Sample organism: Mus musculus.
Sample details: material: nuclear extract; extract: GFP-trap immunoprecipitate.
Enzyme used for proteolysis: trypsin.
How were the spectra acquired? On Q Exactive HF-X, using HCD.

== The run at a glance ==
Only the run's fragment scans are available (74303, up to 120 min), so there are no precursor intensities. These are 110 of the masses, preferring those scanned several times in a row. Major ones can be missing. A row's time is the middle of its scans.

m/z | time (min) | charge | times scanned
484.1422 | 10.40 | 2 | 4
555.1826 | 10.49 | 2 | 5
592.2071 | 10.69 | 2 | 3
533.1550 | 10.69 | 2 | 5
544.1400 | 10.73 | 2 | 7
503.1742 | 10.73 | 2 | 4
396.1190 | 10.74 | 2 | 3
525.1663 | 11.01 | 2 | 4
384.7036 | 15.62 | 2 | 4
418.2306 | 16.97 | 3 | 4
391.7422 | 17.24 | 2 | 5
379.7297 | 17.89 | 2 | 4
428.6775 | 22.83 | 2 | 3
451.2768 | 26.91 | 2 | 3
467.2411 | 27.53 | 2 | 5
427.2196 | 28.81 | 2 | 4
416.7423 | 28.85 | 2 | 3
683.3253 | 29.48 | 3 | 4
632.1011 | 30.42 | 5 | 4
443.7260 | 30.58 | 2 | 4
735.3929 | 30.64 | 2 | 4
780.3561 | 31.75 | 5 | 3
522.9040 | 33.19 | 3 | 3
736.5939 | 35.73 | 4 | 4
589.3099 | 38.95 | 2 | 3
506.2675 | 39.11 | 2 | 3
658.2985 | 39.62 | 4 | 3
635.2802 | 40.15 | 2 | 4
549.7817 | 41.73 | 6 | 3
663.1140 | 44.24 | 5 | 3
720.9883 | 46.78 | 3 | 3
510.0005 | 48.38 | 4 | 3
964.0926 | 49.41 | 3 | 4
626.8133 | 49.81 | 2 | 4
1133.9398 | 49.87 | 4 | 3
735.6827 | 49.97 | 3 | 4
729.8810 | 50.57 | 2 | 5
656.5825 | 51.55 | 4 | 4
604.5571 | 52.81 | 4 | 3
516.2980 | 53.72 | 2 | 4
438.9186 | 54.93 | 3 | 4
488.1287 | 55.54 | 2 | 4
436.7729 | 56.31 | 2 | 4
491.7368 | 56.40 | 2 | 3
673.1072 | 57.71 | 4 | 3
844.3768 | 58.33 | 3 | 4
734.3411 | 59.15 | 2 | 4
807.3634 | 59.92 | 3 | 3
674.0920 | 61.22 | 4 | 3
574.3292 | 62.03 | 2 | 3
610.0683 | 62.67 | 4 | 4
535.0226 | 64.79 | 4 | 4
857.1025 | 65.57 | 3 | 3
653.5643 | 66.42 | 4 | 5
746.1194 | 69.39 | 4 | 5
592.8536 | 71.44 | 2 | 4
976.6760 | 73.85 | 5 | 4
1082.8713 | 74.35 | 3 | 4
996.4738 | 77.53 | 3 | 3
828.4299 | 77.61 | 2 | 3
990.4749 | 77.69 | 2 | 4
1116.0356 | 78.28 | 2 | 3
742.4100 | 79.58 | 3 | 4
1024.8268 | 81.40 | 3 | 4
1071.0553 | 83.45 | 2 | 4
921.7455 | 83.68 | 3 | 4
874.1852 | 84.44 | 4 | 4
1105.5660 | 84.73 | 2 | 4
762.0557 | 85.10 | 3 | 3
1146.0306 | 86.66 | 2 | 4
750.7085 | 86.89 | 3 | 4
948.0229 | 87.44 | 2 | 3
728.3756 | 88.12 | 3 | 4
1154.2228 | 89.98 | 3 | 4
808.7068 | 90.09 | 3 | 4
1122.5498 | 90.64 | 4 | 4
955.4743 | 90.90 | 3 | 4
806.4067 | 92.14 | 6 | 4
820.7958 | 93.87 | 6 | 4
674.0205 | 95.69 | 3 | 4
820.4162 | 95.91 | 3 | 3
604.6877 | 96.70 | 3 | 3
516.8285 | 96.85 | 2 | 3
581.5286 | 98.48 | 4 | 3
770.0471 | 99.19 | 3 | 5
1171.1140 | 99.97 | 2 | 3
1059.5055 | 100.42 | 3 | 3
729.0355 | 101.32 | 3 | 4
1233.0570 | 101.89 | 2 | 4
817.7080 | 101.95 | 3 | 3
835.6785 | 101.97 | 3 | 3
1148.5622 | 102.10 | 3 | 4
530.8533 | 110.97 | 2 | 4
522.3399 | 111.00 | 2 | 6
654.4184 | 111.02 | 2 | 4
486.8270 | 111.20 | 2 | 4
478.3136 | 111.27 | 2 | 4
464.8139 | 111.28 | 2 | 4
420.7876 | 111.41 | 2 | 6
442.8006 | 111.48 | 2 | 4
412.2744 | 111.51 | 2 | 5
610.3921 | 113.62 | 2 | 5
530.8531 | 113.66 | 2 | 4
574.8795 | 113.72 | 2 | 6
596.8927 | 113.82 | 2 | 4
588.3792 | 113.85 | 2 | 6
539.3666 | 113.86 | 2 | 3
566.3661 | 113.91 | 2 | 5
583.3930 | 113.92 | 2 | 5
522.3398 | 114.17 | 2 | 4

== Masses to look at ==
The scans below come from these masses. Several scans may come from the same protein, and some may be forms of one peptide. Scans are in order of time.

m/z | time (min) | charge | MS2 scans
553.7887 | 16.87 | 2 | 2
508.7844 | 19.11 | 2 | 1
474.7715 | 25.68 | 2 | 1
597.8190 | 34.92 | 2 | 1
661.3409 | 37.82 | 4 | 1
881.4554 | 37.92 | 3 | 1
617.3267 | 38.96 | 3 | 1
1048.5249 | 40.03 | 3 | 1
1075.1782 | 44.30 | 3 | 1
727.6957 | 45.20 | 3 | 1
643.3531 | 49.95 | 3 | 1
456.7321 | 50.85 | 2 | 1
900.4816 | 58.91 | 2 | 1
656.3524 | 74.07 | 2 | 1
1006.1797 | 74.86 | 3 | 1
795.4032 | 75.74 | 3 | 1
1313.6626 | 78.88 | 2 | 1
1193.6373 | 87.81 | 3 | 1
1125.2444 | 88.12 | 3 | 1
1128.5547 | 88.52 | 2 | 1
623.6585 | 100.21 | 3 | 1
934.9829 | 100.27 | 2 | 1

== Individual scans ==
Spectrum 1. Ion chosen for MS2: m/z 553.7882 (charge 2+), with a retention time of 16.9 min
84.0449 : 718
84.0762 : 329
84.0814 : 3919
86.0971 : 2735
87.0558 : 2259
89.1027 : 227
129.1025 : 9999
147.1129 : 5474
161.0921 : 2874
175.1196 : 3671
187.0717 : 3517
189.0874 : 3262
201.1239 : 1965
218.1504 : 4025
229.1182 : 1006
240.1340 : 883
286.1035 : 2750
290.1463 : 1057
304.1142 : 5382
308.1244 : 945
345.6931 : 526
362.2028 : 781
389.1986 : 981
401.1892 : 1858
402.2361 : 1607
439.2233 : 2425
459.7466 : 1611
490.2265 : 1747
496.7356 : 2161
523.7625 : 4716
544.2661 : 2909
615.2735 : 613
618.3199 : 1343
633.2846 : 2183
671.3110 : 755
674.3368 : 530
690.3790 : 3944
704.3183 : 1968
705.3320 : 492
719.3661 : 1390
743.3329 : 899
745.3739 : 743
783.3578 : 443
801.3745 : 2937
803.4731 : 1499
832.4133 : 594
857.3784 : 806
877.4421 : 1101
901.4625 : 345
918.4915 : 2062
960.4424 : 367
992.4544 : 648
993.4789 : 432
Marked peaks: 129.1025 [y1-H2O] | 147.1129 [y1] | 304.1142 [b3] | 690.3790 [y6] | 84.0814 [immonium K-NH3] | 189.0874 [b2] | 161.0921 [a2] | 286.1035 [b3-H2O] | 86.0971 [immonium L/I] | 918.4915 [y8] | 459.7466 [y8++] | 402.2361 [y7++] | 362.2028 [y3] | 745.3739 [b7] | 84.0449 [immonium E-H2O] | 832.4133 [b8] | 674.3368 [b6] | 345.6931 [y6++] | 901.4625 [y8-NH3]
Likeliest peptide: STDIKEASQK
Confidence: confident
Could also be: none in contention
From: Structural maintenance of chromosomes protein 5 (Smc5, Q8CG46)
Further peaks fit a co-eluting peptide: ADAGKDANNPAENGDAK, 3+, precursor 553.25. Ions: 187.0717 [b2] | 218.1504 [y2] | 633.2846 [y6] | 704.3183 [y7] | 743.3329 [b8] | 801.3745 [y8] | 857.3784 [b9]

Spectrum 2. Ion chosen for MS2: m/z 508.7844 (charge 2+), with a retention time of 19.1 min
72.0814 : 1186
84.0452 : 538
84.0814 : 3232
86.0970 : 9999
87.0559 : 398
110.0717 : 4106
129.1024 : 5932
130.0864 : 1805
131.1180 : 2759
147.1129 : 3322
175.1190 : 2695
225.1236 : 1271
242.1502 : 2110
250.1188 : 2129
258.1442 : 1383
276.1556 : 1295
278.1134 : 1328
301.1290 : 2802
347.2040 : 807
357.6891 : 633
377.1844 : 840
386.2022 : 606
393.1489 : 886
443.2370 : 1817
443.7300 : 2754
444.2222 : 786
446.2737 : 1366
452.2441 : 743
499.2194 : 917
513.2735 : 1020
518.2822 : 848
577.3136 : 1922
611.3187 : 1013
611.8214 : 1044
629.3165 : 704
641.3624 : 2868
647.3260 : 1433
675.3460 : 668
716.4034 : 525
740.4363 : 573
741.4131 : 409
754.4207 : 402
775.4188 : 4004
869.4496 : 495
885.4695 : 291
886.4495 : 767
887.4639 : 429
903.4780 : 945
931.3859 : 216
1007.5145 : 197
Marked peaks: 86.0970 [immonium L/I] | 129.1024 [y1-H2O] | 775.4188 [y6] | 147.1129 [y1] | 84.0814 [immonium K-NH3] | 443.7300 [y7-NH3++] | 242.1502 [b2] | 443.2370 [y7-H2O++] | 130.0864 [y1-NH3] | 647.3260 [y5] | 258.1442 [y2-H2O] | 276.1556 [y2] | 225.1236 [b2-NH3] | 903.4780 [y7] | 518.2822 [y4] | 886.4495 [y7-NH3] | 452.2441 [y7++] | 629.3165 [y5-H2O] | 386.2022 [int QKE] | 84.0452 [immonium E-H2O] | 741.4131 [b6] | 885.4695 [y7-H2O]
Likeliest peptide: IQKELEEK
Confidence: fairly confident
Could also be: LQKELEEK, doubtful
From: Histone lysine acetyltransferase CREBBP (Crebbp, P45481) (or a close relative)

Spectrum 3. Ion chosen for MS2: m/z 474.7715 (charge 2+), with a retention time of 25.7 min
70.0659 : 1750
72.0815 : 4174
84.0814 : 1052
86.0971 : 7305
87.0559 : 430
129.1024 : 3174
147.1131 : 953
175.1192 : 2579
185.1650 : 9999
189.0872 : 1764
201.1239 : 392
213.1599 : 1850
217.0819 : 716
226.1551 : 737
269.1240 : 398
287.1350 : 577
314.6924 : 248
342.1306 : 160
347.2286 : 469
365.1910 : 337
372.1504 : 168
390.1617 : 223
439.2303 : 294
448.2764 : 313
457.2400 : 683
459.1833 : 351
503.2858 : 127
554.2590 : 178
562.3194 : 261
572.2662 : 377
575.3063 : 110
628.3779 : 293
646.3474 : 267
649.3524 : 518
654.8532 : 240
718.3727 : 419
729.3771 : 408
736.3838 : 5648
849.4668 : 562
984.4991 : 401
Marked peaks: 185.1650 [a2] | 86.0971 [immonium L/I] | 736.3838 [y7] | 72.0815 [immonium V] | 129.1024 [y1-H2O] | 213.1599 [b2] | 189.0872 [int TS] | 84.0814 [immonium K-NH3] | 147.1131 [y1] | 849.4668 [y8] | 649.3524 [y6] | 347.2286 [y3] | 87.0559 [immonium N] | 718.3727 [y7-H2O] | 201.1239 [int IS] | 448.2764 [y4] | 562.3194 [y5] | 390.1617 [int SSNT]
Likeliest peptide: VISSNTSLK
Confidence: confident
Could also be: none in contention
From: Structural maintenance of chromosomes protein 5 (Smc5, Q8CG46)

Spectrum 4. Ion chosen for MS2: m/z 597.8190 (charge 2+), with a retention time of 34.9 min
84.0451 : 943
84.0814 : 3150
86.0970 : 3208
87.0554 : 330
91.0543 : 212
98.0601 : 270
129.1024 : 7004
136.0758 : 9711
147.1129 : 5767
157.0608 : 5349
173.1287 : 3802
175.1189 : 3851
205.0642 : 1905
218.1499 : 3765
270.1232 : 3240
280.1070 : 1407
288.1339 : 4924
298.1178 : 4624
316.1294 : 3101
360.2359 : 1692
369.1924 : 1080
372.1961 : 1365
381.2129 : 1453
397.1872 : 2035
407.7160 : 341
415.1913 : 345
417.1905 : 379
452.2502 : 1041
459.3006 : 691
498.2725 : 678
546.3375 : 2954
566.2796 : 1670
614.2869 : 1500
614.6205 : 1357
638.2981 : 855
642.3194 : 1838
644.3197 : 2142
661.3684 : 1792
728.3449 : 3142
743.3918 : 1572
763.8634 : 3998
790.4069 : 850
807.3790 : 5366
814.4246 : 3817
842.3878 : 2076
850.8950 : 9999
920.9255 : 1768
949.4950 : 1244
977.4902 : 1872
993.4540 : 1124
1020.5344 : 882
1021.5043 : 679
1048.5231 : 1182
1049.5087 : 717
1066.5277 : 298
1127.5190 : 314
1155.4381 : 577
Marked peaks: 136.0758 [immonium Y] | 129.1024 [y1-H2O] | 147.1129 [y1] | 814.4246 [b7] | 218.1499 [y2] | 86.0970 [immonium L/I] | 84.0814 [immonium K-NH3] | 644.3197 [b5] | 977.4902 [b8] | 743.3918 [b6] | 381.2129 [y3] | 372.1961 [b6++] | 949.4950 [a8] | 1048.5231 [b9] | 452.2502 [y4] | 84.0451 [immonium E-H2O] | 1020.5344 [a9] | 1021.5043 [y9-NH3] | 417.1905 [b3] | 407.7160 [b7++] | 87.0554 [immonium N]
Likeliest peptide: RMENLVAYAK
Confidence: confident
Could also be: none in contention
From: Histone lysine acetyltransferase CREBBP (Crebbp, P45481)

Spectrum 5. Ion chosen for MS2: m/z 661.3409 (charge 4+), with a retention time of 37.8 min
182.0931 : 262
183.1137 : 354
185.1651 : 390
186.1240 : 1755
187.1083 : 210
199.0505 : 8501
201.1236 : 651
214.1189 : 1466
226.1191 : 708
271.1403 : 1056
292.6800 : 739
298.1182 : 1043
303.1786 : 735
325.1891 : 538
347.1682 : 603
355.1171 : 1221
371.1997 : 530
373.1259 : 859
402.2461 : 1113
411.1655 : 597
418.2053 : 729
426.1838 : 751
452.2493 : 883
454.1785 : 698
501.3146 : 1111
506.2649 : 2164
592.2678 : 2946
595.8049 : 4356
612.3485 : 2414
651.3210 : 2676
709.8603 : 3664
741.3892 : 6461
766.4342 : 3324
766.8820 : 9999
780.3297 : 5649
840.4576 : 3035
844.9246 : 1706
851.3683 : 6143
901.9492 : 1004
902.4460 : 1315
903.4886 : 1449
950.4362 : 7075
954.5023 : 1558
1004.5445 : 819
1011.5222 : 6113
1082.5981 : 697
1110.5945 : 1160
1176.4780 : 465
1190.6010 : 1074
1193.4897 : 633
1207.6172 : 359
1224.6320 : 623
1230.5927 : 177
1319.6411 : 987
Marked peaks: 766.8820 [y13++] | 741.3892 [b7] | 1011.5222 [b10] | 595.8049 [y10++] | 709.8603 [y12++] | 766.4342 [y6] | 840.4576 [b8] | 651.3210 [y11-H2O++] | 612.3485 [b6] | 506.2649 [b10++] | 186.1240 [int VN-CO] | 844.9246 [y15++] | 954.5023 [b9] | 214.1189 [int VN] | 903.4886 [y7] | 902.4460 [y16++ iso1] | 1110.5945 [b11] | 402.2461 [y3] | 501.3146 [y4] | 1190.6010 [y10] | 271.1403 [int VNG] | 901.9492 [y16++] | 1319.6411 [y11] | 452.2493 [y7++] | 1004.5445 [y8] | 303.1786 [y2] | 1082.5981 [a11] | 1224.6320 [b12] | 371.1997 [b7++] | 1207.6172 [b12-NH3]
Likeliest peptide: AGDRLVEVNGVNVEGETHHQVVQR
Confidence: confident
Could also be: none in contention
From: Na(+)/H(+) exchange regulatory cofactor NHE-RF2 (Nherf2, Q9JHL1)

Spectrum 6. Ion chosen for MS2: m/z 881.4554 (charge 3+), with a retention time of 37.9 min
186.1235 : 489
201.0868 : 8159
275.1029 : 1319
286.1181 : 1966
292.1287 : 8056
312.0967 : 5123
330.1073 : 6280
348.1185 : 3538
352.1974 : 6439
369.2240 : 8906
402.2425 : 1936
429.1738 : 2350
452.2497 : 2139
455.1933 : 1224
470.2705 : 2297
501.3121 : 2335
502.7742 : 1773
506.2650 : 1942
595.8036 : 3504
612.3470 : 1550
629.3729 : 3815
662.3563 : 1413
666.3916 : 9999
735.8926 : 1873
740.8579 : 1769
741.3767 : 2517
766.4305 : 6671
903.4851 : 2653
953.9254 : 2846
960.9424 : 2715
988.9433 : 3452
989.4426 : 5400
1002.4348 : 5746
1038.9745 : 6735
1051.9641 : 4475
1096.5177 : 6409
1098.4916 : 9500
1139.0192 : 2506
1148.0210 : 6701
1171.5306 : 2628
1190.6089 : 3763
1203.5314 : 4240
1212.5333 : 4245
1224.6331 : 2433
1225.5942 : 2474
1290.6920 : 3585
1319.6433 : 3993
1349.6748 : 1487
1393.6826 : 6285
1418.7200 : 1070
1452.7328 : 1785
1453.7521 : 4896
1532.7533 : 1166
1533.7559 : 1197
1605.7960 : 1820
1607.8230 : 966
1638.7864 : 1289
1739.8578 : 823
The same neutral mass as scan 5, in a different charge state and at about the same time. The peaks in common include that scan's y3, y4, y6, y7, y7++, y10, y10++ and y11.
Marked peaks: 766.4305 [y6] | 1319.6433 [y11] | 629.3729 [y5] | 1190.6089 [y10] | 595.8036 [y10++] | 903.4851 [y7] | 741.3767 [b7] | 1225.5942 [b23-H2O++] | 1224.6331 [b12] | 501.3121 [y4] | 452.2497 [y7++] | 506.2650 [b10++] | 402.2425 [y3] | 1452.7328 [b14] | 502.7742 [y8++] | 612.3470 [b6] | 662.3563 [b13++] | 1638.7864 [b16] | 1533.7559 [y13 iso1] | 1532.7533 [y13] | 1418.7200 [y12] | 1739.8578 [b17]
Likeliest peptide: AGDRLVEVNGVNVEGETHHQVVQR
Confidence: confident
Could also be: none in contention
From: Na(+)/H(+) exchange regulatory cofactor NHE-RF2 (Nherf2, Q9JHL1)
Further peaks fit a co-eluting peptide: YQYGGLNSGRPVTPPR, 2+, precursor 881.45. Ions: 292.1287 [b2] | 369.2240 [y3] | 455.1933 [b3] | 470.2705 [y4] | 666.3916 [y6] | 1096.5177 [b10] | 1393.6826 [b13]

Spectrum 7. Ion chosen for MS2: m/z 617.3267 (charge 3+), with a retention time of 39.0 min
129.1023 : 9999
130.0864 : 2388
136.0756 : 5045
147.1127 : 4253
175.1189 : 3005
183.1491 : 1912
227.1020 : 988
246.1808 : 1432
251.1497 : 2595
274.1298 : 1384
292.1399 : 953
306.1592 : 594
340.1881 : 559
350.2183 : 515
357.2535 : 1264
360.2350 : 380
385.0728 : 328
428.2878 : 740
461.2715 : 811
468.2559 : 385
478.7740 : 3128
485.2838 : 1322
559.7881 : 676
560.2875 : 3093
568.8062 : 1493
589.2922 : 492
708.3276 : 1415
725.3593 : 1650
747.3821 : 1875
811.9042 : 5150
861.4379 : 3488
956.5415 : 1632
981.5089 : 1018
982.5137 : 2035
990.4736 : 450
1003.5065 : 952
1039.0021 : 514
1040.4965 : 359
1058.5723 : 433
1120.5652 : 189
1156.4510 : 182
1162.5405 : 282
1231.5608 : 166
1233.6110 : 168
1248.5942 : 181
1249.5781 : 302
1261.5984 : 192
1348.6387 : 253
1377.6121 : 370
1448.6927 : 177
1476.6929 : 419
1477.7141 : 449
Marked peaks: 129.1023 [y1-H2O] | 811.9042 [y13++] | 136.0756 [immonium Y] | 147.1127 [y1] | 861.4379 [y14++] | 560.2875 [y9-NH3++] | 130.0864 [y1-NH3] | 747.3821 [y12++] | 568.8062 [y9++] | 246.1808 [y2] | 461.2715 [y4] | 340.1881 [b3-NH3]
Likeliest peptide: KVELDEYRENISQVK
Confidence: confident
Could also be: none in contention
From: Structural maintenance of chromosomes protein 5 (Smc5, Q8CG46)

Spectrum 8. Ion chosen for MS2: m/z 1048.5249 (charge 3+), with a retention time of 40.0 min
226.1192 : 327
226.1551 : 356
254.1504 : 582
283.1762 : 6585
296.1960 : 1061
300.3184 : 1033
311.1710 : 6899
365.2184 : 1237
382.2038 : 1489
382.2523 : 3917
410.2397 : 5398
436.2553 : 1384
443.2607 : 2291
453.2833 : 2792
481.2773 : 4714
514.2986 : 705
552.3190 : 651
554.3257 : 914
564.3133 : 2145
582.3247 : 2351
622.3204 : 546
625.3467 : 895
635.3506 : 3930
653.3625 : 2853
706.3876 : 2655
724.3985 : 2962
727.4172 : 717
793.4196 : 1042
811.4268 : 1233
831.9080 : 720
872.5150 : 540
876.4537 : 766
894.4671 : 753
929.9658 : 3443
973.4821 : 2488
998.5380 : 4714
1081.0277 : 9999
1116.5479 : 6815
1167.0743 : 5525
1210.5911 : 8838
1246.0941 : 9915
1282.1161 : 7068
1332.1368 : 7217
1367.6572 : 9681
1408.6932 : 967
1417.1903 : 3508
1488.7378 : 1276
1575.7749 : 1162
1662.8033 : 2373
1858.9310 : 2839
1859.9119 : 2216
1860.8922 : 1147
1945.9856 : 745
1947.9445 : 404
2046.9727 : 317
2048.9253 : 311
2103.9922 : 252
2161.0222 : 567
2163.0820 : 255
Marked peaks: 1081.0277 [y25++] | 1246.0941 [y29++] | 1367.6572 [y32++] | 1210.5911 [y28++] | 1332.1368 [y31++] | 311.1710 [b4] | 1116.5479 [y26++] | 283.1762 [a4] | 1167.0743 [y27++] | 410.2397 [b5] | 481.2773 [b6] | 998.5380 [y11] | 635.3506 [b8-H2O] | 1417.1903 [y33++] | 929.9658 [y21++] | 724.3985 [b9] | 653.3625 [b8] | 1858.9310 [y21] | 453.2833 [a6] | 706.3876 [b9-H2O] | 973.4821 [y22++] | 1662.8033 [y19] | 582.3247 [b7] | 443.2607 [y5] | 564.3133 [b7-H2O] | 1488.7378 [y17] | 811.4268 [b10] | 1575.7749 [y18] | 296.1960 [int PVV] | 793.4196 [b10-H2O] | 1408.6932 [y33-NH3++] | 554.3257 [a7] | 894.4671 [b11-H2O] | 831.9080 [y19++] | 727.4172 [y8] | 514.2986 [y6] | 254.1504 [int GPV] | 2161.0222 [y25] | 622.3204 [y14++] | 226.1192 [int APG]
Likeliest peptide: GGPVVATAASTAGGTSPVSSSSAASSPSSGRAPGAAK
Confidence: confident
Could also be: none in contention
From: Krueppel-like factor 16 (Klf16, P58334)

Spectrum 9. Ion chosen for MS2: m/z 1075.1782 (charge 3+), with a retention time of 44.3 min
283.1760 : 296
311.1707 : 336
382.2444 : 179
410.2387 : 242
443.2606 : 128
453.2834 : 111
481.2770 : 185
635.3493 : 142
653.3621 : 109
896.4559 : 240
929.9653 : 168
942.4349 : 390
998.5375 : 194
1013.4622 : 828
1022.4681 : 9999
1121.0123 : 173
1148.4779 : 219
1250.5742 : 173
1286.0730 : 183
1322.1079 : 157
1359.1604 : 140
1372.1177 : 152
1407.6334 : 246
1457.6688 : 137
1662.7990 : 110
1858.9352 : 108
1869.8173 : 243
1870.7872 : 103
Against scan 8, the neutral mass is about 79.96 Da heavier. The peaks in common include scan 8's b5, b6, b8, y5, y11, y19, y21 and y21++. Moved by the same mass, divided by the ion's charge: that scan's y22++ to 1013.4622, y25++ to 1121.0123, y28++ to 1250.5742, y29++ to 1286.0730, y31++ to 1372.1177.
Marked peaks: 1013.4622 [y22++] | 311.1707 [b4] | 283.1760 [a4] | 1407.6334 [y32++] | 410.2387 [b5] | 998.5375 [y11] | 481.2770 [b6] | 1286.0730 [y29++] | 382.2444 [a5] | 1121.0123 [y25++] | 1250.5742 [y28++] | 929.9653 [y21++] | 1372.1177 [y31++] | 635.3493 [b8-H2O] | 443.2606 [y5] | 453.2834 [a6] | 1662.7990 [y19] | 653.3621 [b8] | 1858.9352 [y21]
Likeliest peptide: GGPVVATAASTAGGTS[+79.9663]PVSSSSAASSPSSGRAPGAAK
Confidence: fairly confident
Could also be: none in contention
From: Krueppel-like factor 16 (Klf16, P58334)

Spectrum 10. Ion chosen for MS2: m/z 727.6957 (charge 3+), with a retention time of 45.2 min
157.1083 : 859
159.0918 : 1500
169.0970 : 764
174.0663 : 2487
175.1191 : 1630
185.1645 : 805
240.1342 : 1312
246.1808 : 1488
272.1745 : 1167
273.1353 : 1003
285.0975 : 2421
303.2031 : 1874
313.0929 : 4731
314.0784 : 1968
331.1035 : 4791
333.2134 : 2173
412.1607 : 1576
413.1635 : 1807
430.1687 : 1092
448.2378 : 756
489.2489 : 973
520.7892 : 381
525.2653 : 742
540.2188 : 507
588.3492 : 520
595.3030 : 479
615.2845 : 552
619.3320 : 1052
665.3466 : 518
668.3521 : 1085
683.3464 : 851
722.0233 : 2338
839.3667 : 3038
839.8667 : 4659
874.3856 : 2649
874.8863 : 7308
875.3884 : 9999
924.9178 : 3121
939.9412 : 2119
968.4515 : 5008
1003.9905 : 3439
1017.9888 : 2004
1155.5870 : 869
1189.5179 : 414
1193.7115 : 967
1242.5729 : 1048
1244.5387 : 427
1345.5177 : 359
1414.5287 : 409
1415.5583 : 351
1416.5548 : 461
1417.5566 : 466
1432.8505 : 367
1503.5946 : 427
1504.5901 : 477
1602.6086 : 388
Marked peaks: 968.4515 [b15++] | 1003.9905 [y16-H2O++] | 722.0233 [precursor-NH3+++] | 939.9412 [b14++] | 1017.9888 [b16++] | 303.2031 [y3] | 159.0918 [immonium W] | 246.1808 [y2] | 668.3521 [b5] | 595.3030 [y5]
Likeliest peptide: RPWVEYENVRQEYEGVK
Confidence: fairly confident
Could also be: none in contention
From: Structural maintenance of chromosomes protein 5 (Smc5, Q8CG46)

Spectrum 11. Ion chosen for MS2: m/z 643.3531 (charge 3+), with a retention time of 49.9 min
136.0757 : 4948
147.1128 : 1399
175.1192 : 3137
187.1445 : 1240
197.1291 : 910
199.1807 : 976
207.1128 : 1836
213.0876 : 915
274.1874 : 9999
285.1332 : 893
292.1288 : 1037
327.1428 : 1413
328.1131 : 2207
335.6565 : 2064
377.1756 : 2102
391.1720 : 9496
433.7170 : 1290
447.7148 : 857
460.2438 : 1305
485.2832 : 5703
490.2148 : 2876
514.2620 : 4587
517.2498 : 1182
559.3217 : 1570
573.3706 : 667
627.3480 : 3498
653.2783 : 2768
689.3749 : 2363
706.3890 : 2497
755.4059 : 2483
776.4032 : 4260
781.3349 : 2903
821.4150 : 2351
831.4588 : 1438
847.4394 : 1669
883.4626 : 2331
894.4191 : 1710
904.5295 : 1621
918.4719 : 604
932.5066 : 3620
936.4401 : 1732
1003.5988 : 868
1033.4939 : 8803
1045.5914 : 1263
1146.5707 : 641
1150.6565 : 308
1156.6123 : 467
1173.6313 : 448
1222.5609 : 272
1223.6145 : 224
Marked peaks: 514.2620 [b4] | 932.5066 [y8] | 627.3480 [b5] | 755.4059 [b6] | 883.4626 [b7] | 831.4588 [y7] | 147.1128 [y1] | 1045.5914 [y9] | 573.3706 [y5] | 1156.6123 [y10-NH3]
Likeliest peptide: REVEIQQLTEELQGKK
Confidence: confident
Could also be: none in contention
From: Structural maintenance of chromosomes protein 5 (Smc5, Q8CG46)

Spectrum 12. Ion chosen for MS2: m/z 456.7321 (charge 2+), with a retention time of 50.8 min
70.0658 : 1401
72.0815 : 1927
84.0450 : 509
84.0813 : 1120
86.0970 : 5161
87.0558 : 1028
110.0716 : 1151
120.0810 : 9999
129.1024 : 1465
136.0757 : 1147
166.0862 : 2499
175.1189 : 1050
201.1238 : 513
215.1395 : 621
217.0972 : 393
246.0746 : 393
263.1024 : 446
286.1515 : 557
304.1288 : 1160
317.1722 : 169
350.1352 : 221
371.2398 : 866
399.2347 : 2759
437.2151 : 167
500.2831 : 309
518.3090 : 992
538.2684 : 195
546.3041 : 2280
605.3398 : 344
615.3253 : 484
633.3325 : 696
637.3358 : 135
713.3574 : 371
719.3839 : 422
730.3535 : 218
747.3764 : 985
Marked peaks: 120.0810 [immonium F] | 86.0970 [immonium L/I] | 399.2347 [b3] | 166.0862 [y1] | 546.3041 [b4] | 87.0558 [immonium N] | 518.3090 [a4] | 747.3764 [b6] | 371.2398 [a3] | 633.3325 [b5] | 286.1515 [b2] | 84.0450 [immonium E-H2O] | 615.3253 [b5-H2O] | 263.1024 [y2-NH3] | 719.3839 [a6] | 605.3398 [a5] | 350.1352 [y3-NH3] | 730.3535 [b6-NH3] | 317.1722 [b5++]
Likeliest peptide: REIFSNF
Confidence: confident
Could also be: none in contention
From: Na(+)/H(+) exchange regulatory cofactor NHE-RF2 (Nherf2, Q9JHL1)

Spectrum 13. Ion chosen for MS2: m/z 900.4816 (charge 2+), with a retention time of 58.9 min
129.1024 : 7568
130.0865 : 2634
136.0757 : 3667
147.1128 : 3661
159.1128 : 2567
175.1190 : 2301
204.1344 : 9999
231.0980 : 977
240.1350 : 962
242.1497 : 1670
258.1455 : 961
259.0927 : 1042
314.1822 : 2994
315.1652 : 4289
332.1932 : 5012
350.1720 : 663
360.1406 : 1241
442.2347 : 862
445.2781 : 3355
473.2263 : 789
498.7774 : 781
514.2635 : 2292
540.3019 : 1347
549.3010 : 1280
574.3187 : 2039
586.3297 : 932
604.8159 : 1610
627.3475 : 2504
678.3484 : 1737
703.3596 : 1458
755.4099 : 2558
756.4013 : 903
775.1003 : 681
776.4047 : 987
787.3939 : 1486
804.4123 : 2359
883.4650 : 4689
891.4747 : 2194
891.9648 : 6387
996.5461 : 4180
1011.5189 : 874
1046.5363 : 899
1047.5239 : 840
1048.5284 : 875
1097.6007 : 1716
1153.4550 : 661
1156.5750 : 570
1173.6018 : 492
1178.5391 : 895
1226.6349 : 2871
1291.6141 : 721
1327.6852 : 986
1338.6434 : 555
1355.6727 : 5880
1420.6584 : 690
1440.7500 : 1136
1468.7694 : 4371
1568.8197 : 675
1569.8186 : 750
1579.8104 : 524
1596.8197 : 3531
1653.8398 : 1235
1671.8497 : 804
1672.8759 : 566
Relative to scan 11, this peptide measures about 128.09 Da lighter. The peaks in common include that scan's b4, b5, b6, b7 and y1. Shifted by that mass: scan 11's y5 to 445.2781 (y4 here), y7 to 703.3596 (y6 here), y8 to 804.4123 (y7 here).
Marked peaks: 204.1344 [y2] | 129.1024 [y1-H2O] | 891.9648 [precursor-NH3++] | 1355.6727 [b11] | 332.1932 [y3] | 883.4650 [b7] | 1468.7694 [b12] | 315.1652 [y3-NH3] | 996.5461 [b8] | 147.1128 [y1] | 1596.8197 [b13] | 445.2781 [y4] | 314.1822 [y3-H2O] | 1226.6349 [b10] | 130.0865 [y1-NH3] | 755.4099 [b6] | 627.3475 [b5] | 804.4123 [y7] | 514.2635 [b4] | 891.4747 [precursor-H2O++] | 574.3187 [y5] | 678.3484 [b11++] | 1097.6007 [b9] | 242.1497 [int IQ] | 604.8159 [b10-H2O++] | 787.3939 [y7-NH3] | 703.3596 [y6] | 540.3019 [b9-H2O++] | 549.3010 [b9++] | 360.1406 [int TEE] | 1653.8398 [b14] | 259.0927 [int EE] | 1327.6852 [a11] | 231.0980 [int TE] | 442.2347 [b7++] | 473.2263 [int LTEE] | 498.7774 [b8++] | 1569.8186 [a13 iso1] | 1568.8197 [a13] | 1156.5750 [y10-NH3] | 1338.6434 [b11-NH3] | 1579.8104 [b13-NH3] | 1173.6018 [y10]
Likeliest peptide: REVEIQQLTEELQGK
Confidence: confident
Could also be: none in contention
From: Structural maintenance of chromosomes protein 5 (Smc5, Q8CG46)

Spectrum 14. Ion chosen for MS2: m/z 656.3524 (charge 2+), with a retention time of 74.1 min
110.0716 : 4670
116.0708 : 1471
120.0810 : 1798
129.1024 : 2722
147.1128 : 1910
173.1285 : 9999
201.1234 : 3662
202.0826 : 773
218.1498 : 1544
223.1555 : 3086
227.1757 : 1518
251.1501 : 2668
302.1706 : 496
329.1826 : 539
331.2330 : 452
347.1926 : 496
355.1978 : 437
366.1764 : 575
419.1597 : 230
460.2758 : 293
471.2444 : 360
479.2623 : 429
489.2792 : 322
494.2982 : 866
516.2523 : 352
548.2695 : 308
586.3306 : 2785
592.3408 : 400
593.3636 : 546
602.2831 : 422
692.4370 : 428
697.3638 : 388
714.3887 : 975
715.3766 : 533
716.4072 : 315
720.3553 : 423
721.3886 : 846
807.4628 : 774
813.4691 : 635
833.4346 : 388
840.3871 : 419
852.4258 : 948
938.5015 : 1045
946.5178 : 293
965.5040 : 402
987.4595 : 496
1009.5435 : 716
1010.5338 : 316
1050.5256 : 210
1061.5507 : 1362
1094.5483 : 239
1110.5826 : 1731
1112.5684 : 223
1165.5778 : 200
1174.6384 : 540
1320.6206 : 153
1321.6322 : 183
Marked peaks: 110.0716 [immonium H] | 201.1234 [y2-NH3] | 223.1555 [a2] | 129.1024 [y1-H2O] | 251.1501 [b2] | 147.1128 [y1] | 218.1498 [y2] | 227.1757 [int LI] | 1061.5507 [y9] | 852.4258 [b7] | 721.3886 [b6] | 366.1764 [b3] | 1174.6384 [y10] | 329.1826 [y3-H2O] | 347.1926 [y3] | 479.2623 [b4] | 720.3553 [y6] | 965.5040 [b8] | 592.3408 [b5] | 833.4346 [y7] | 471.2444 [int DLIE] | 460.2758 [y4] | 946.5178 [y8] | 1094.5483 [b9] | 1165.5778 [b10]
Likeliest peptide: HLDLIEMLEAK
Confidence: confident
Could also be: none in contention
From: Structural maintenance of chromosomes protein 5 (Smc5, Q8CG46)

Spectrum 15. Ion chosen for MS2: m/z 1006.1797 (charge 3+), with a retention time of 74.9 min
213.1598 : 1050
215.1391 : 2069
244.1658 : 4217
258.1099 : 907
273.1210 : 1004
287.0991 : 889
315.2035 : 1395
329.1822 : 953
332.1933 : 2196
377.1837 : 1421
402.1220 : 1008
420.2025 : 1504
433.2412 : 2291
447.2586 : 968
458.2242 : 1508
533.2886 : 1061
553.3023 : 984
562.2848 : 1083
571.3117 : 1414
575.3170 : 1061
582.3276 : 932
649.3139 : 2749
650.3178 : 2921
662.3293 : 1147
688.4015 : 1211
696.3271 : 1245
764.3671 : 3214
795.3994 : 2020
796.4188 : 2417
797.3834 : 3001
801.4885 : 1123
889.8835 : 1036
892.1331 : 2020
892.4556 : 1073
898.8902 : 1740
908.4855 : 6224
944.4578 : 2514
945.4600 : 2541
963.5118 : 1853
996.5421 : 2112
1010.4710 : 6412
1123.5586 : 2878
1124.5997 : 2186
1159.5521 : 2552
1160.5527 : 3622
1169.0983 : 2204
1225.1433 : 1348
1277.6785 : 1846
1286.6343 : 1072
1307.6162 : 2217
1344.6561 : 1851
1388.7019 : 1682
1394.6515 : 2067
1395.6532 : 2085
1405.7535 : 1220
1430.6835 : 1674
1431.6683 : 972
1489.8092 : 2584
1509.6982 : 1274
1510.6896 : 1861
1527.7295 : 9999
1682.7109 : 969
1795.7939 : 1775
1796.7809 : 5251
Marked peaks: 1527.7295 [y14] | 1010.4710 [y9] | 908.4855 [b8] | 764.3671 [y14++] | 1123.5586 [y10] | 1489.8092 [b14] | 1169.0983 [b22-H2O++] | 795.3994 [b7] | 1510.6896 [y14-NH3] | 1430.6835 [y13] | 420.2025 [y4] | 662.3293 [y6] | 562.2848 [y10++] | 1286.6343 [y11] | 533.2886 [y5] | 213.1598 [b2] | 273.1210 [int SAN] | 582.3276 [int PVSANL]
Likeliest peptide: VLTSEQHIPVSANLPSGYLGYQELGMGR
Confidence: fairly confident
Could also be: none in contention
From: Dedicator of cytokinesis protein 9 (Dock9, Q8BIK4)

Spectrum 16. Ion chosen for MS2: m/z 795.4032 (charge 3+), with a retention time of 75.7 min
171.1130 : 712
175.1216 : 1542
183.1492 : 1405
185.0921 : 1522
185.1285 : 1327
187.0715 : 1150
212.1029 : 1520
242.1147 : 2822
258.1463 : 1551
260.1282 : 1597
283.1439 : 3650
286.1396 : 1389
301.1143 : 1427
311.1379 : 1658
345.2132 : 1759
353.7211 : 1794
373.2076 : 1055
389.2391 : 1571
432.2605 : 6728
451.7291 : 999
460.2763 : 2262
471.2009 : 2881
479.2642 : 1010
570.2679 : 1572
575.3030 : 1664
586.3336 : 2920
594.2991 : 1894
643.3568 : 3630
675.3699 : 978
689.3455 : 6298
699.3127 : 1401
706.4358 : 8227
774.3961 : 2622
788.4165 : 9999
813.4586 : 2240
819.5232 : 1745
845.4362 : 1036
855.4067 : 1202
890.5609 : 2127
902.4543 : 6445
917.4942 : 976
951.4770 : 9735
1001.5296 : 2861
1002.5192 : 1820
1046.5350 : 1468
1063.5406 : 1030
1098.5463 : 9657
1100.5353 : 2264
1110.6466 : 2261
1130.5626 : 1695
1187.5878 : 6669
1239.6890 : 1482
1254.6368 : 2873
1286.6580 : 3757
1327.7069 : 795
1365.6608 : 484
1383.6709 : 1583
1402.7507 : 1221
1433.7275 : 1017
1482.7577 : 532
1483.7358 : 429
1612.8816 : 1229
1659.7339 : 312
Marked peaks: 788.4165 [y7] | 951.4770 [y8] | 1098.5463 [y9] | 432.2605 [b4] | 1187.5878 [b11] | 902.4543 [b8] | 689.3455 [y6] | 1286.6580 [b12] | 283.1439 [int FY-CO] | 643.3568 [b6] | 471.2009 [int PNMQ] | 1254.6368 [y11] | 1001.5296 [b9] | 774.3961 [b7] | 460.2763 [y4] | 594.2991 [b11++] | 1130.5626 [b10] | 575.3030 [y5] | 311.1379 [int FY] | 1383.6709 [y12] | 570.2679 [int PNMQV] | 389.2391 [y3] | 258.1463 [y2-H2O] | 212.1029 [int PN] | 301.1143 [int NDA] | 699.3127 [int PNMQVE] | 286.1396 [int VEG] | 185.1285 [int AL] | 187.0715 [int EG] | 1433.7275 [b13] | 451.7291 [b8++] | 1482.7577 [y13] | 1365.6608 [y12-H2O]
Likeliest peptide: KGFVPNMQVEGVFYVNDALEK
Confidence: confident
Could also be: none in contention
From: RNA-splicing ligase RtcB homolog (Rtcb, Q99LF4)

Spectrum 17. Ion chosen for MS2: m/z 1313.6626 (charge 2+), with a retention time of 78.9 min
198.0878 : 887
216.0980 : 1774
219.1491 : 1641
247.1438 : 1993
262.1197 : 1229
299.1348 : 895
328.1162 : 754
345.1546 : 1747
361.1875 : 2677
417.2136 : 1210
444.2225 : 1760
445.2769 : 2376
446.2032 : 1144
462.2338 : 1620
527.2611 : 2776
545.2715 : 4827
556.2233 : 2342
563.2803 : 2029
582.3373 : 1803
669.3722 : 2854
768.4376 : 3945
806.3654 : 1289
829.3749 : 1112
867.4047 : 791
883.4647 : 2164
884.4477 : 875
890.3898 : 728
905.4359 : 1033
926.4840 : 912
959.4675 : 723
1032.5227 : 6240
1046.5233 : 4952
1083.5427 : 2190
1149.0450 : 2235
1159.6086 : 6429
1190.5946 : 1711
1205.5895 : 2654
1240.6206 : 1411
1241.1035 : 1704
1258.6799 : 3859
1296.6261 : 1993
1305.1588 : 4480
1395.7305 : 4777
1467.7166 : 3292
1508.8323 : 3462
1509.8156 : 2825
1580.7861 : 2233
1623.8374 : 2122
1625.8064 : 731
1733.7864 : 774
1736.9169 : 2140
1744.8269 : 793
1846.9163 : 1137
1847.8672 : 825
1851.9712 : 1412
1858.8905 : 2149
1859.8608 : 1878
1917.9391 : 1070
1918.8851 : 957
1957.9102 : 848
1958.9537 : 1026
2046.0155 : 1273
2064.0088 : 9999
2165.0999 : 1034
Marked peaks: 2064.0088 [y18] | 1159.6086 [y10] | 1032.5227 [y18++] | 1046.5233 [y9] | 545.2715 [b5-H2O] | 1395.7305 [y12] | 1305.1588 [precursor-NH3++] | 768.4376 [y7] | 1258.6799 [y11] | 1508.8323 [y13] | 1467.7166 [b13] | 669.3722 [y6] | 361.1875 [b3] | 445.2769 [y4] | 556.2233 [int PDDLD] | 1580.7861 [b14] | 883.4647 [y8] | 1858.8905 [b16] | 1736.9169 [y15] | 1623.8374 [y14] | 563.2803 [b5] | 247.1438 [b2] | 582.3373 [y5] | 216.0980 [int NT] | 444.2225 [b4-H2O] | 1190.5946 [y21++] | 219.1491 [a2] | 462.2338 [b4] | 1851.9712 [y16] | 1240.6206 [b22++] | 2046.0155 [y18-H2O] | 262.1197 [int FN] | 2165.0999 [y19] | 926.4840 [y16++] | 198.0878 [int NT-H2O] | 328.1162 [int PDD] | 890.3898 [b8]
Likeliest peptide: VFNTTPDDLDLHVIYDVSHNIAK
Confidence: confident
Could also be: none in contention
From: RNA-splicing ligase RtcB homolog (Rtcb, Q99LF4)

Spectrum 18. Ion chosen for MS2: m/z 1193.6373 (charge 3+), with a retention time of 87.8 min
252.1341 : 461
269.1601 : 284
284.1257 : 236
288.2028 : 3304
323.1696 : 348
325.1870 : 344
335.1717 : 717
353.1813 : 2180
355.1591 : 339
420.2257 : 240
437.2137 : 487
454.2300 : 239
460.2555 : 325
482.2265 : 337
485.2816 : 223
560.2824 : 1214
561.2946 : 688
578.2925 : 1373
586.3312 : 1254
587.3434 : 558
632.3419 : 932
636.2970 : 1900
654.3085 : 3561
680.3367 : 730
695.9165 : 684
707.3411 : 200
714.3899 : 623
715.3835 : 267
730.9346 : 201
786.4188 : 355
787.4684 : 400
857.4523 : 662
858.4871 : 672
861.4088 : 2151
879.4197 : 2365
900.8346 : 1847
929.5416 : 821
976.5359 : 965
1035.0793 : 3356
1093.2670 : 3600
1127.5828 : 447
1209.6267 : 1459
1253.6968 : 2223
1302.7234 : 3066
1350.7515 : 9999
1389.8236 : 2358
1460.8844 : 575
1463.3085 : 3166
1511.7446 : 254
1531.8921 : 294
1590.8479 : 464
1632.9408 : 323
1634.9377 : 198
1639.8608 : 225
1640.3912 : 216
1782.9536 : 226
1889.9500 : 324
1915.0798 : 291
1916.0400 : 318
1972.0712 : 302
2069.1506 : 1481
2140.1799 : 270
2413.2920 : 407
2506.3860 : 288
Marked peaks: 1350.7515 [y29++] | 1093.2670 [y36+++] | 654.3085 [b7] | 1035.0793 [y22++] | 288.2028 [y2] | 1463.3085 [y32++] | 879.4197 [b10] | 1389.8236 [y13] | 1253.6968 [y27++] | 353.1813 [int TPPG] | 861.4088 [b10-H2O] | 636.2970 [b7-H2O] | 2069.1506 [y22] | 929.5416 [y9] | 587.3434 [y5] | 437.2137 [int PGPGGA] | 1590.8479 [y35++] | 252.1341 [int PPG] | 787.4684 [y7] | 323.1696 [int PGAP] | 460.2555 [int PPPPA] | 1632.9408 [y16] | 1972.0712 [y21] | 1531.8921 [y15] | 1915.0798 [y20] | 2506.3860 [y27] | 2140.1799 [y23] | 420.2257 [int PGAPP] | 284.1257 [b3-H2O] | 730.9346 [y14++]
Likeliest peptide: EATPPGTPGAPPPPATAPGPGGATAAPHLLAASILADLR
Confidence: fairly confident
Could also be: none in contention
From: Krueppel-like factor 16 (Klf16, P58334)

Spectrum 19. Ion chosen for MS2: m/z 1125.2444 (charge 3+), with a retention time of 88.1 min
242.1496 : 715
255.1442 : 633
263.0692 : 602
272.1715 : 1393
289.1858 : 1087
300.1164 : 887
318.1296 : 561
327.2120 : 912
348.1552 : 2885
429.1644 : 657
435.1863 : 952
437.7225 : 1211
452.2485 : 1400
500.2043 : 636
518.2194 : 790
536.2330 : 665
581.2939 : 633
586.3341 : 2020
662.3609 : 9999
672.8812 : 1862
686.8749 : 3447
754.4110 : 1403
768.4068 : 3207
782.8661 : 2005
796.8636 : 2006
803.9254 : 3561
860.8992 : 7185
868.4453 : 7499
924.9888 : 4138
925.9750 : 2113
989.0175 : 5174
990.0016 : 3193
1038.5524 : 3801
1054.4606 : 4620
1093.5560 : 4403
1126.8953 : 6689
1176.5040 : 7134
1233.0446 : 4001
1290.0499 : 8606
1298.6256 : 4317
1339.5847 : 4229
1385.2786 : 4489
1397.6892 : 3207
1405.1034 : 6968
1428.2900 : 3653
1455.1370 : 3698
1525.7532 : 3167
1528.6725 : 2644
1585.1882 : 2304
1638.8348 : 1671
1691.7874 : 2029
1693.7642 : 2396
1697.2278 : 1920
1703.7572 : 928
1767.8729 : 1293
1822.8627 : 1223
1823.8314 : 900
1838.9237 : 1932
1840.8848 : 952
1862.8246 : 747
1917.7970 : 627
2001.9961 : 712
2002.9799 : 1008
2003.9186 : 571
Marked peaks: 868.4453 [b17++] | 989.0175 [b19++] | 1298.6256 [y11] | 924.9888 [b18++] | 1038.5524 [b20++] | 803.9254 [b16++] | 686.8749 [b14++] | 768.4068 [b15++] | 1397.6892 [y12] | 1525.7532 [y13] | 1838.9237 [y16] | 1638.8348 [y14] | 452.2485 [y4] | 1767.8729 [y15] | 289.1858 [y3] | 435.1863 [int EYAA] | 327.2120 [b3] | 242.1496 [int LGA] | 581.2939 [y5]
Likeliest peptide: RGLPQLGTLGAGNHYAEIQVVDEIFNEYAAK
Confidence: fairly confident
Could also be: none in contention
From: RNA-splicing ligase RtcB homolog (Rtcb, Q99LF4)

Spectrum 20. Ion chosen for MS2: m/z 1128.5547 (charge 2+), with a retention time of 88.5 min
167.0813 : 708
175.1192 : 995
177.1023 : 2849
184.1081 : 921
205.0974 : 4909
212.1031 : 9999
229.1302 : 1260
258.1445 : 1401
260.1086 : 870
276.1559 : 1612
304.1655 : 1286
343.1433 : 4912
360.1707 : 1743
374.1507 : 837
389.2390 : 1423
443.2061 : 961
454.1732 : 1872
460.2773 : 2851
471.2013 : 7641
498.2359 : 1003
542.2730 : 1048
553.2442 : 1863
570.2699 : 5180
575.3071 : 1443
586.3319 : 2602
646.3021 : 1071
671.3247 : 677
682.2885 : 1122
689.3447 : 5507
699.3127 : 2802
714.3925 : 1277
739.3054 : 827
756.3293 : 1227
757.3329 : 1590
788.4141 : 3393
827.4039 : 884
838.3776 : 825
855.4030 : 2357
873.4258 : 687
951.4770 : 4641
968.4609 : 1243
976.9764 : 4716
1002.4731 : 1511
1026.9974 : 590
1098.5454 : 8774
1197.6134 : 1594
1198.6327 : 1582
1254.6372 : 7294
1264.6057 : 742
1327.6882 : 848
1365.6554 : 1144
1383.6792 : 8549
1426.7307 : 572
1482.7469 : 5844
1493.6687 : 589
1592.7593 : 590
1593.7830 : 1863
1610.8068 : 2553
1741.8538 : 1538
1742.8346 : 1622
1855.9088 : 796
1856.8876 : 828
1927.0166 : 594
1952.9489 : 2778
Against scan 16, this peptide measures about 128.09 Da lighter. The peaks in common include scan 16's y5, y6, y7, y8, y9, y11, y12 and y13. Moved by the same mass: that scan's b4 to 304.1655 (b3 here), b7 to 646.3021 (b6 here), b9 to 873.4258 (b8 here), b10 to 1002.4731 (b9 here).
Marked peaks: 212.1031 [int PN] | 1098.5454 [y9] | 1383.6792 [y12] | 471.2013 [int PNMQ] | 1254.6372 [y11] | 1482.7469 [y13] | 689.3447 [y6] | 570.2699 [int PNMQV] | 343.1433 [int PNM] | 205.0974 [b2] | 976.9764 [y17++] | 951.4770 [y8] | 788.4141 [y7] | 460.2773 [y4] | 177.1023 [a2] | 699.3127 [int PNMQVE] | 1952.9489 [y17] | 1610.8068 [y14] | 1593.7830 [y14-NH3] | 276.1559 [y2] | 1197.6134 [y10] | 757.3329 [b7-NH3] | 1741.8538 [y15] | 1002.4731 [b9] | 575.3071 [y5] | 389.2390 [y3] | 258.1445 [y2-H2O] | 304.1655 [b3] | 968.4609 [y17-NH3++] | 646.3021 [b6] | 498.2359 [b5-NH3] | 184.1081 [int PN-CO] | 260.1086 [int MQ] | 374.1507 [int NMQ] | 873.4258 [b8]
Likeliest peptide: GFVPNMQVEGVFYVNDALEK
Confidence: confident
Could also be: none in contention
From: RNA-splicing ligase RtcB homolog (Rtcb, Q99LF4)

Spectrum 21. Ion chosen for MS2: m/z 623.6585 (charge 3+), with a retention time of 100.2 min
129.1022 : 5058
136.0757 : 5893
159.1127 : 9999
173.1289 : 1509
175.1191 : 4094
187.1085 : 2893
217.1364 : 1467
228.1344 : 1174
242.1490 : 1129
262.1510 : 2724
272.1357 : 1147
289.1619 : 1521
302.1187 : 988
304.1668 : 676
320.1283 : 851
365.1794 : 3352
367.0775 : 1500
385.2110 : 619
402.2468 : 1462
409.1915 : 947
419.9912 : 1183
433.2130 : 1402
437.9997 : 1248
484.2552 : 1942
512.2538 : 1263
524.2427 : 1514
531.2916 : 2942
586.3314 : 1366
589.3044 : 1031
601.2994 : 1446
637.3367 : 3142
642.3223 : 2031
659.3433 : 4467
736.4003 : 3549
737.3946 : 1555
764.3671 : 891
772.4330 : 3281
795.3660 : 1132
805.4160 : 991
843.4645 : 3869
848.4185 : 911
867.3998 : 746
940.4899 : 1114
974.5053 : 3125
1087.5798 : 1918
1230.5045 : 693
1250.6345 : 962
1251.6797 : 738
Marked peaks: 159.1127 [a2] | 136.0757 [immonium Y] | 659.3433 [y5] | 175.1191 [y1] | 843.4645 [y7] | 772.4330 [y6] | 974.5053 [y8] | 531.2916 [y4] | 187.1085 [b2] | 642.3223 [y5-NH3] | 1087.5798 [y9] | 289.1619 [y2] | 402.2468 [y3] | 601.2994 [b6-H2O] | 433.2130 [int STML] | 228.1344 [int LN] | 272.1357 [y2-NH3] | 242.1490 [int LQ] | 302.1187 [int STM-H2O] | 1250.6345 [y10] | 764.3671 [b7-H2O] | 320.1283 [int STM]
Likeliest peptide: SVSTMLYLMALQELNR
Confidence: confident
Could also be: none in contention
From: Structural maintenance of chromosomes protein 5 (Smc5, Q8CG46)

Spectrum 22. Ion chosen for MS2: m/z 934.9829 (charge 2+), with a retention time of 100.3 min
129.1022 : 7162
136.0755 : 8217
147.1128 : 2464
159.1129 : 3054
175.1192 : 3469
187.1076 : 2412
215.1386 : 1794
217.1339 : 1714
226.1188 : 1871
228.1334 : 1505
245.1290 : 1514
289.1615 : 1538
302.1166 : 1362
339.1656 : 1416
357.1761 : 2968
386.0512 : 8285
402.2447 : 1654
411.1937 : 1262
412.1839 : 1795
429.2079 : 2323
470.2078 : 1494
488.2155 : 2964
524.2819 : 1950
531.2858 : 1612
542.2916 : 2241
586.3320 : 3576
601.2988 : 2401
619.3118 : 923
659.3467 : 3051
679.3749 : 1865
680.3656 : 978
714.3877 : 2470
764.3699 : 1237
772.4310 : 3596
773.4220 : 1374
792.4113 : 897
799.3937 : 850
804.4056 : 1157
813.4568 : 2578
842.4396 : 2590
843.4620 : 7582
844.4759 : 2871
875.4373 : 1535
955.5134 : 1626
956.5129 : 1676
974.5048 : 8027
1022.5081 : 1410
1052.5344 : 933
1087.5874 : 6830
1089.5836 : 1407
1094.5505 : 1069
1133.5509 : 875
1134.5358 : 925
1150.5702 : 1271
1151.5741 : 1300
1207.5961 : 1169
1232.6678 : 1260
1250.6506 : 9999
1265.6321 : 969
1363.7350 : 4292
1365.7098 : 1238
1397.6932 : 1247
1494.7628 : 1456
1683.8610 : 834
Same neutral mass as scan 21, at another charge and at about the same time. Shared peaks include scan 21's y3, y4, y5, y6, y7, y8, y9 and y10.
Marked peaks: 1250.6506 [y10] | 136.0755 [immonium Y] | 974.5048 [y8] | 843.4620 [y7] | 1087.5874 [y9] | 1363.7350 [y11] | 772.4310 [y6] | 175.1192 [y1] | 159.1129 [a2] | 659.3467 [y5] | 357.1761 [b4-H2O] | 488.2155 [b5-H2O] | 187.1076 [b2] | 601.2988 [b6-H2O] | 217.1339 [int ML-CO] | 402.2447 [y3] | 531.2858 [y4] | 289.1615 [y2] | 245.1290 [int ML] | 228.1334 [int LN] | 1494.7628 [y12] | 764.3699 [b7-H2O] | 619.3118 [b6]
Likeliest peptide: SVSTMLYLMALQELNR
Confidence: confident
Could also be: none in contention
From: Structural maintenance of chromosomes protein 5 (Smc5, Q8CG46)

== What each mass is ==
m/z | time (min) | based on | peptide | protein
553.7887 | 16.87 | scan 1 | STDIKEASQK | Smc5
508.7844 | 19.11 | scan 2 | IQKELEEK | Crebbp (or a close relative)
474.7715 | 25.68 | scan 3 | VISSNTSLK | Smc5
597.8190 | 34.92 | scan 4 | RMENLVAYAK | Crebbp
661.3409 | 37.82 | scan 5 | AGDRLVEVNGVNVEGETHHQVVQR | Nherf2
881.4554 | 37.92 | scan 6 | AGDRLVEVNGVNVEGETHHQVVQR | Nherf2
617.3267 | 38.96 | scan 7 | KVELDEYRENISQVK | Smc5
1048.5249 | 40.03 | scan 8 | GGPVVATAASTAGGTSPVSSSSAASSPSSGRAPGAAK | Klf16
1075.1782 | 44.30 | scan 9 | GGPVVATAASTAGGTS[+79.9663]PVSSSSAASSPSSGRAPGAAK | Klf16
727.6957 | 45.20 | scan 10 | RPWVEYENVRQEYEGVK | Smc5
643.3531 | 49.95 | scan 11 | REVEIQQLTEELQGKK | Smc5
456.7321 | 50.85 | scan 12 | REIFSNF | Nherf2
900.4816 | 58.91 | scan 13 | REVEIQQLTEELQGK | Smc5
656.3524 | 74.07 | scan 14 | HLDLIEMLEAK | Smc5
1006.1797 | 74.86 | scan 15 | VLTSEQHIPVSANLPSGYLGYQELGMGR | Dock9
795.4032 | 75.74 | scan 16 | KGFVPNMQVEGVFYVNDALEK | Rtcb
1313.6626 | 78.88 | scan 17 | VFNTTPDDLDLHVIYDVSHNIAK | Rtcb
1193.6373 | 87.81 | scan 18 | EATPPGTPGAPPPPATAPGPGGATAAPHLLAASILADLR | Klf16
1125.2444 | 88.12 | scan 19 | RGLPQLGTLGAGNHYAEIQVVDEIFNEYAAK | Rtcb
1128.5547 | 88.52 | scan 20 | GFVPNMQVEGVFYVNDALEK | Rtcb
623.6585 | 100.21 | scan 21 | SVSTMLYLMALQELNR | Smc5
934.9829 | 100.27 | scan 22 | SVSTMLYLMALQELNR | Smc5

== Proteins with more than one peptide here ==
- Scans 1, 3, 7, 10, 11, 13, 14, 21 and 22: 8 peptides of Structural maintenance of chromosomes protein 5 (Smc5, Q8CG46). These scans cover residues 259-286, 328-337, 630-638, 896-925 and 997-1012 of its 1101 residues.
- Scans 2 and 4: 2 peptides of Histone lysine acetyltransferase CREBBP (Crebbp, P45481). These scans cover residues 624-633 and 660-667 of its 2441 residues. 1 of the peptides could also come from a close relative.
- Scans 5, 6 and 12: 2 peptides of Na(+)/H(+) exchange regulatory cofactor NHE-RF2 (Nherf2, Q9JHL1). These scans cover residues 52-75 and 331-337 of its 337 residues.
- Scans 8, 9 and 18: 2 peptides of Krueppel-like factor 16 (Klf16, P58334). These scans cover residues 49-124 of its 251 residues.
- Scans 16, 17, 19 and 20: 4 peptides of RNA-splicing ligase RtcB homolog (Rtcb, Q99LF4). These scans cover residues 24-44, 214-244 and 335-357 of its 505 residues.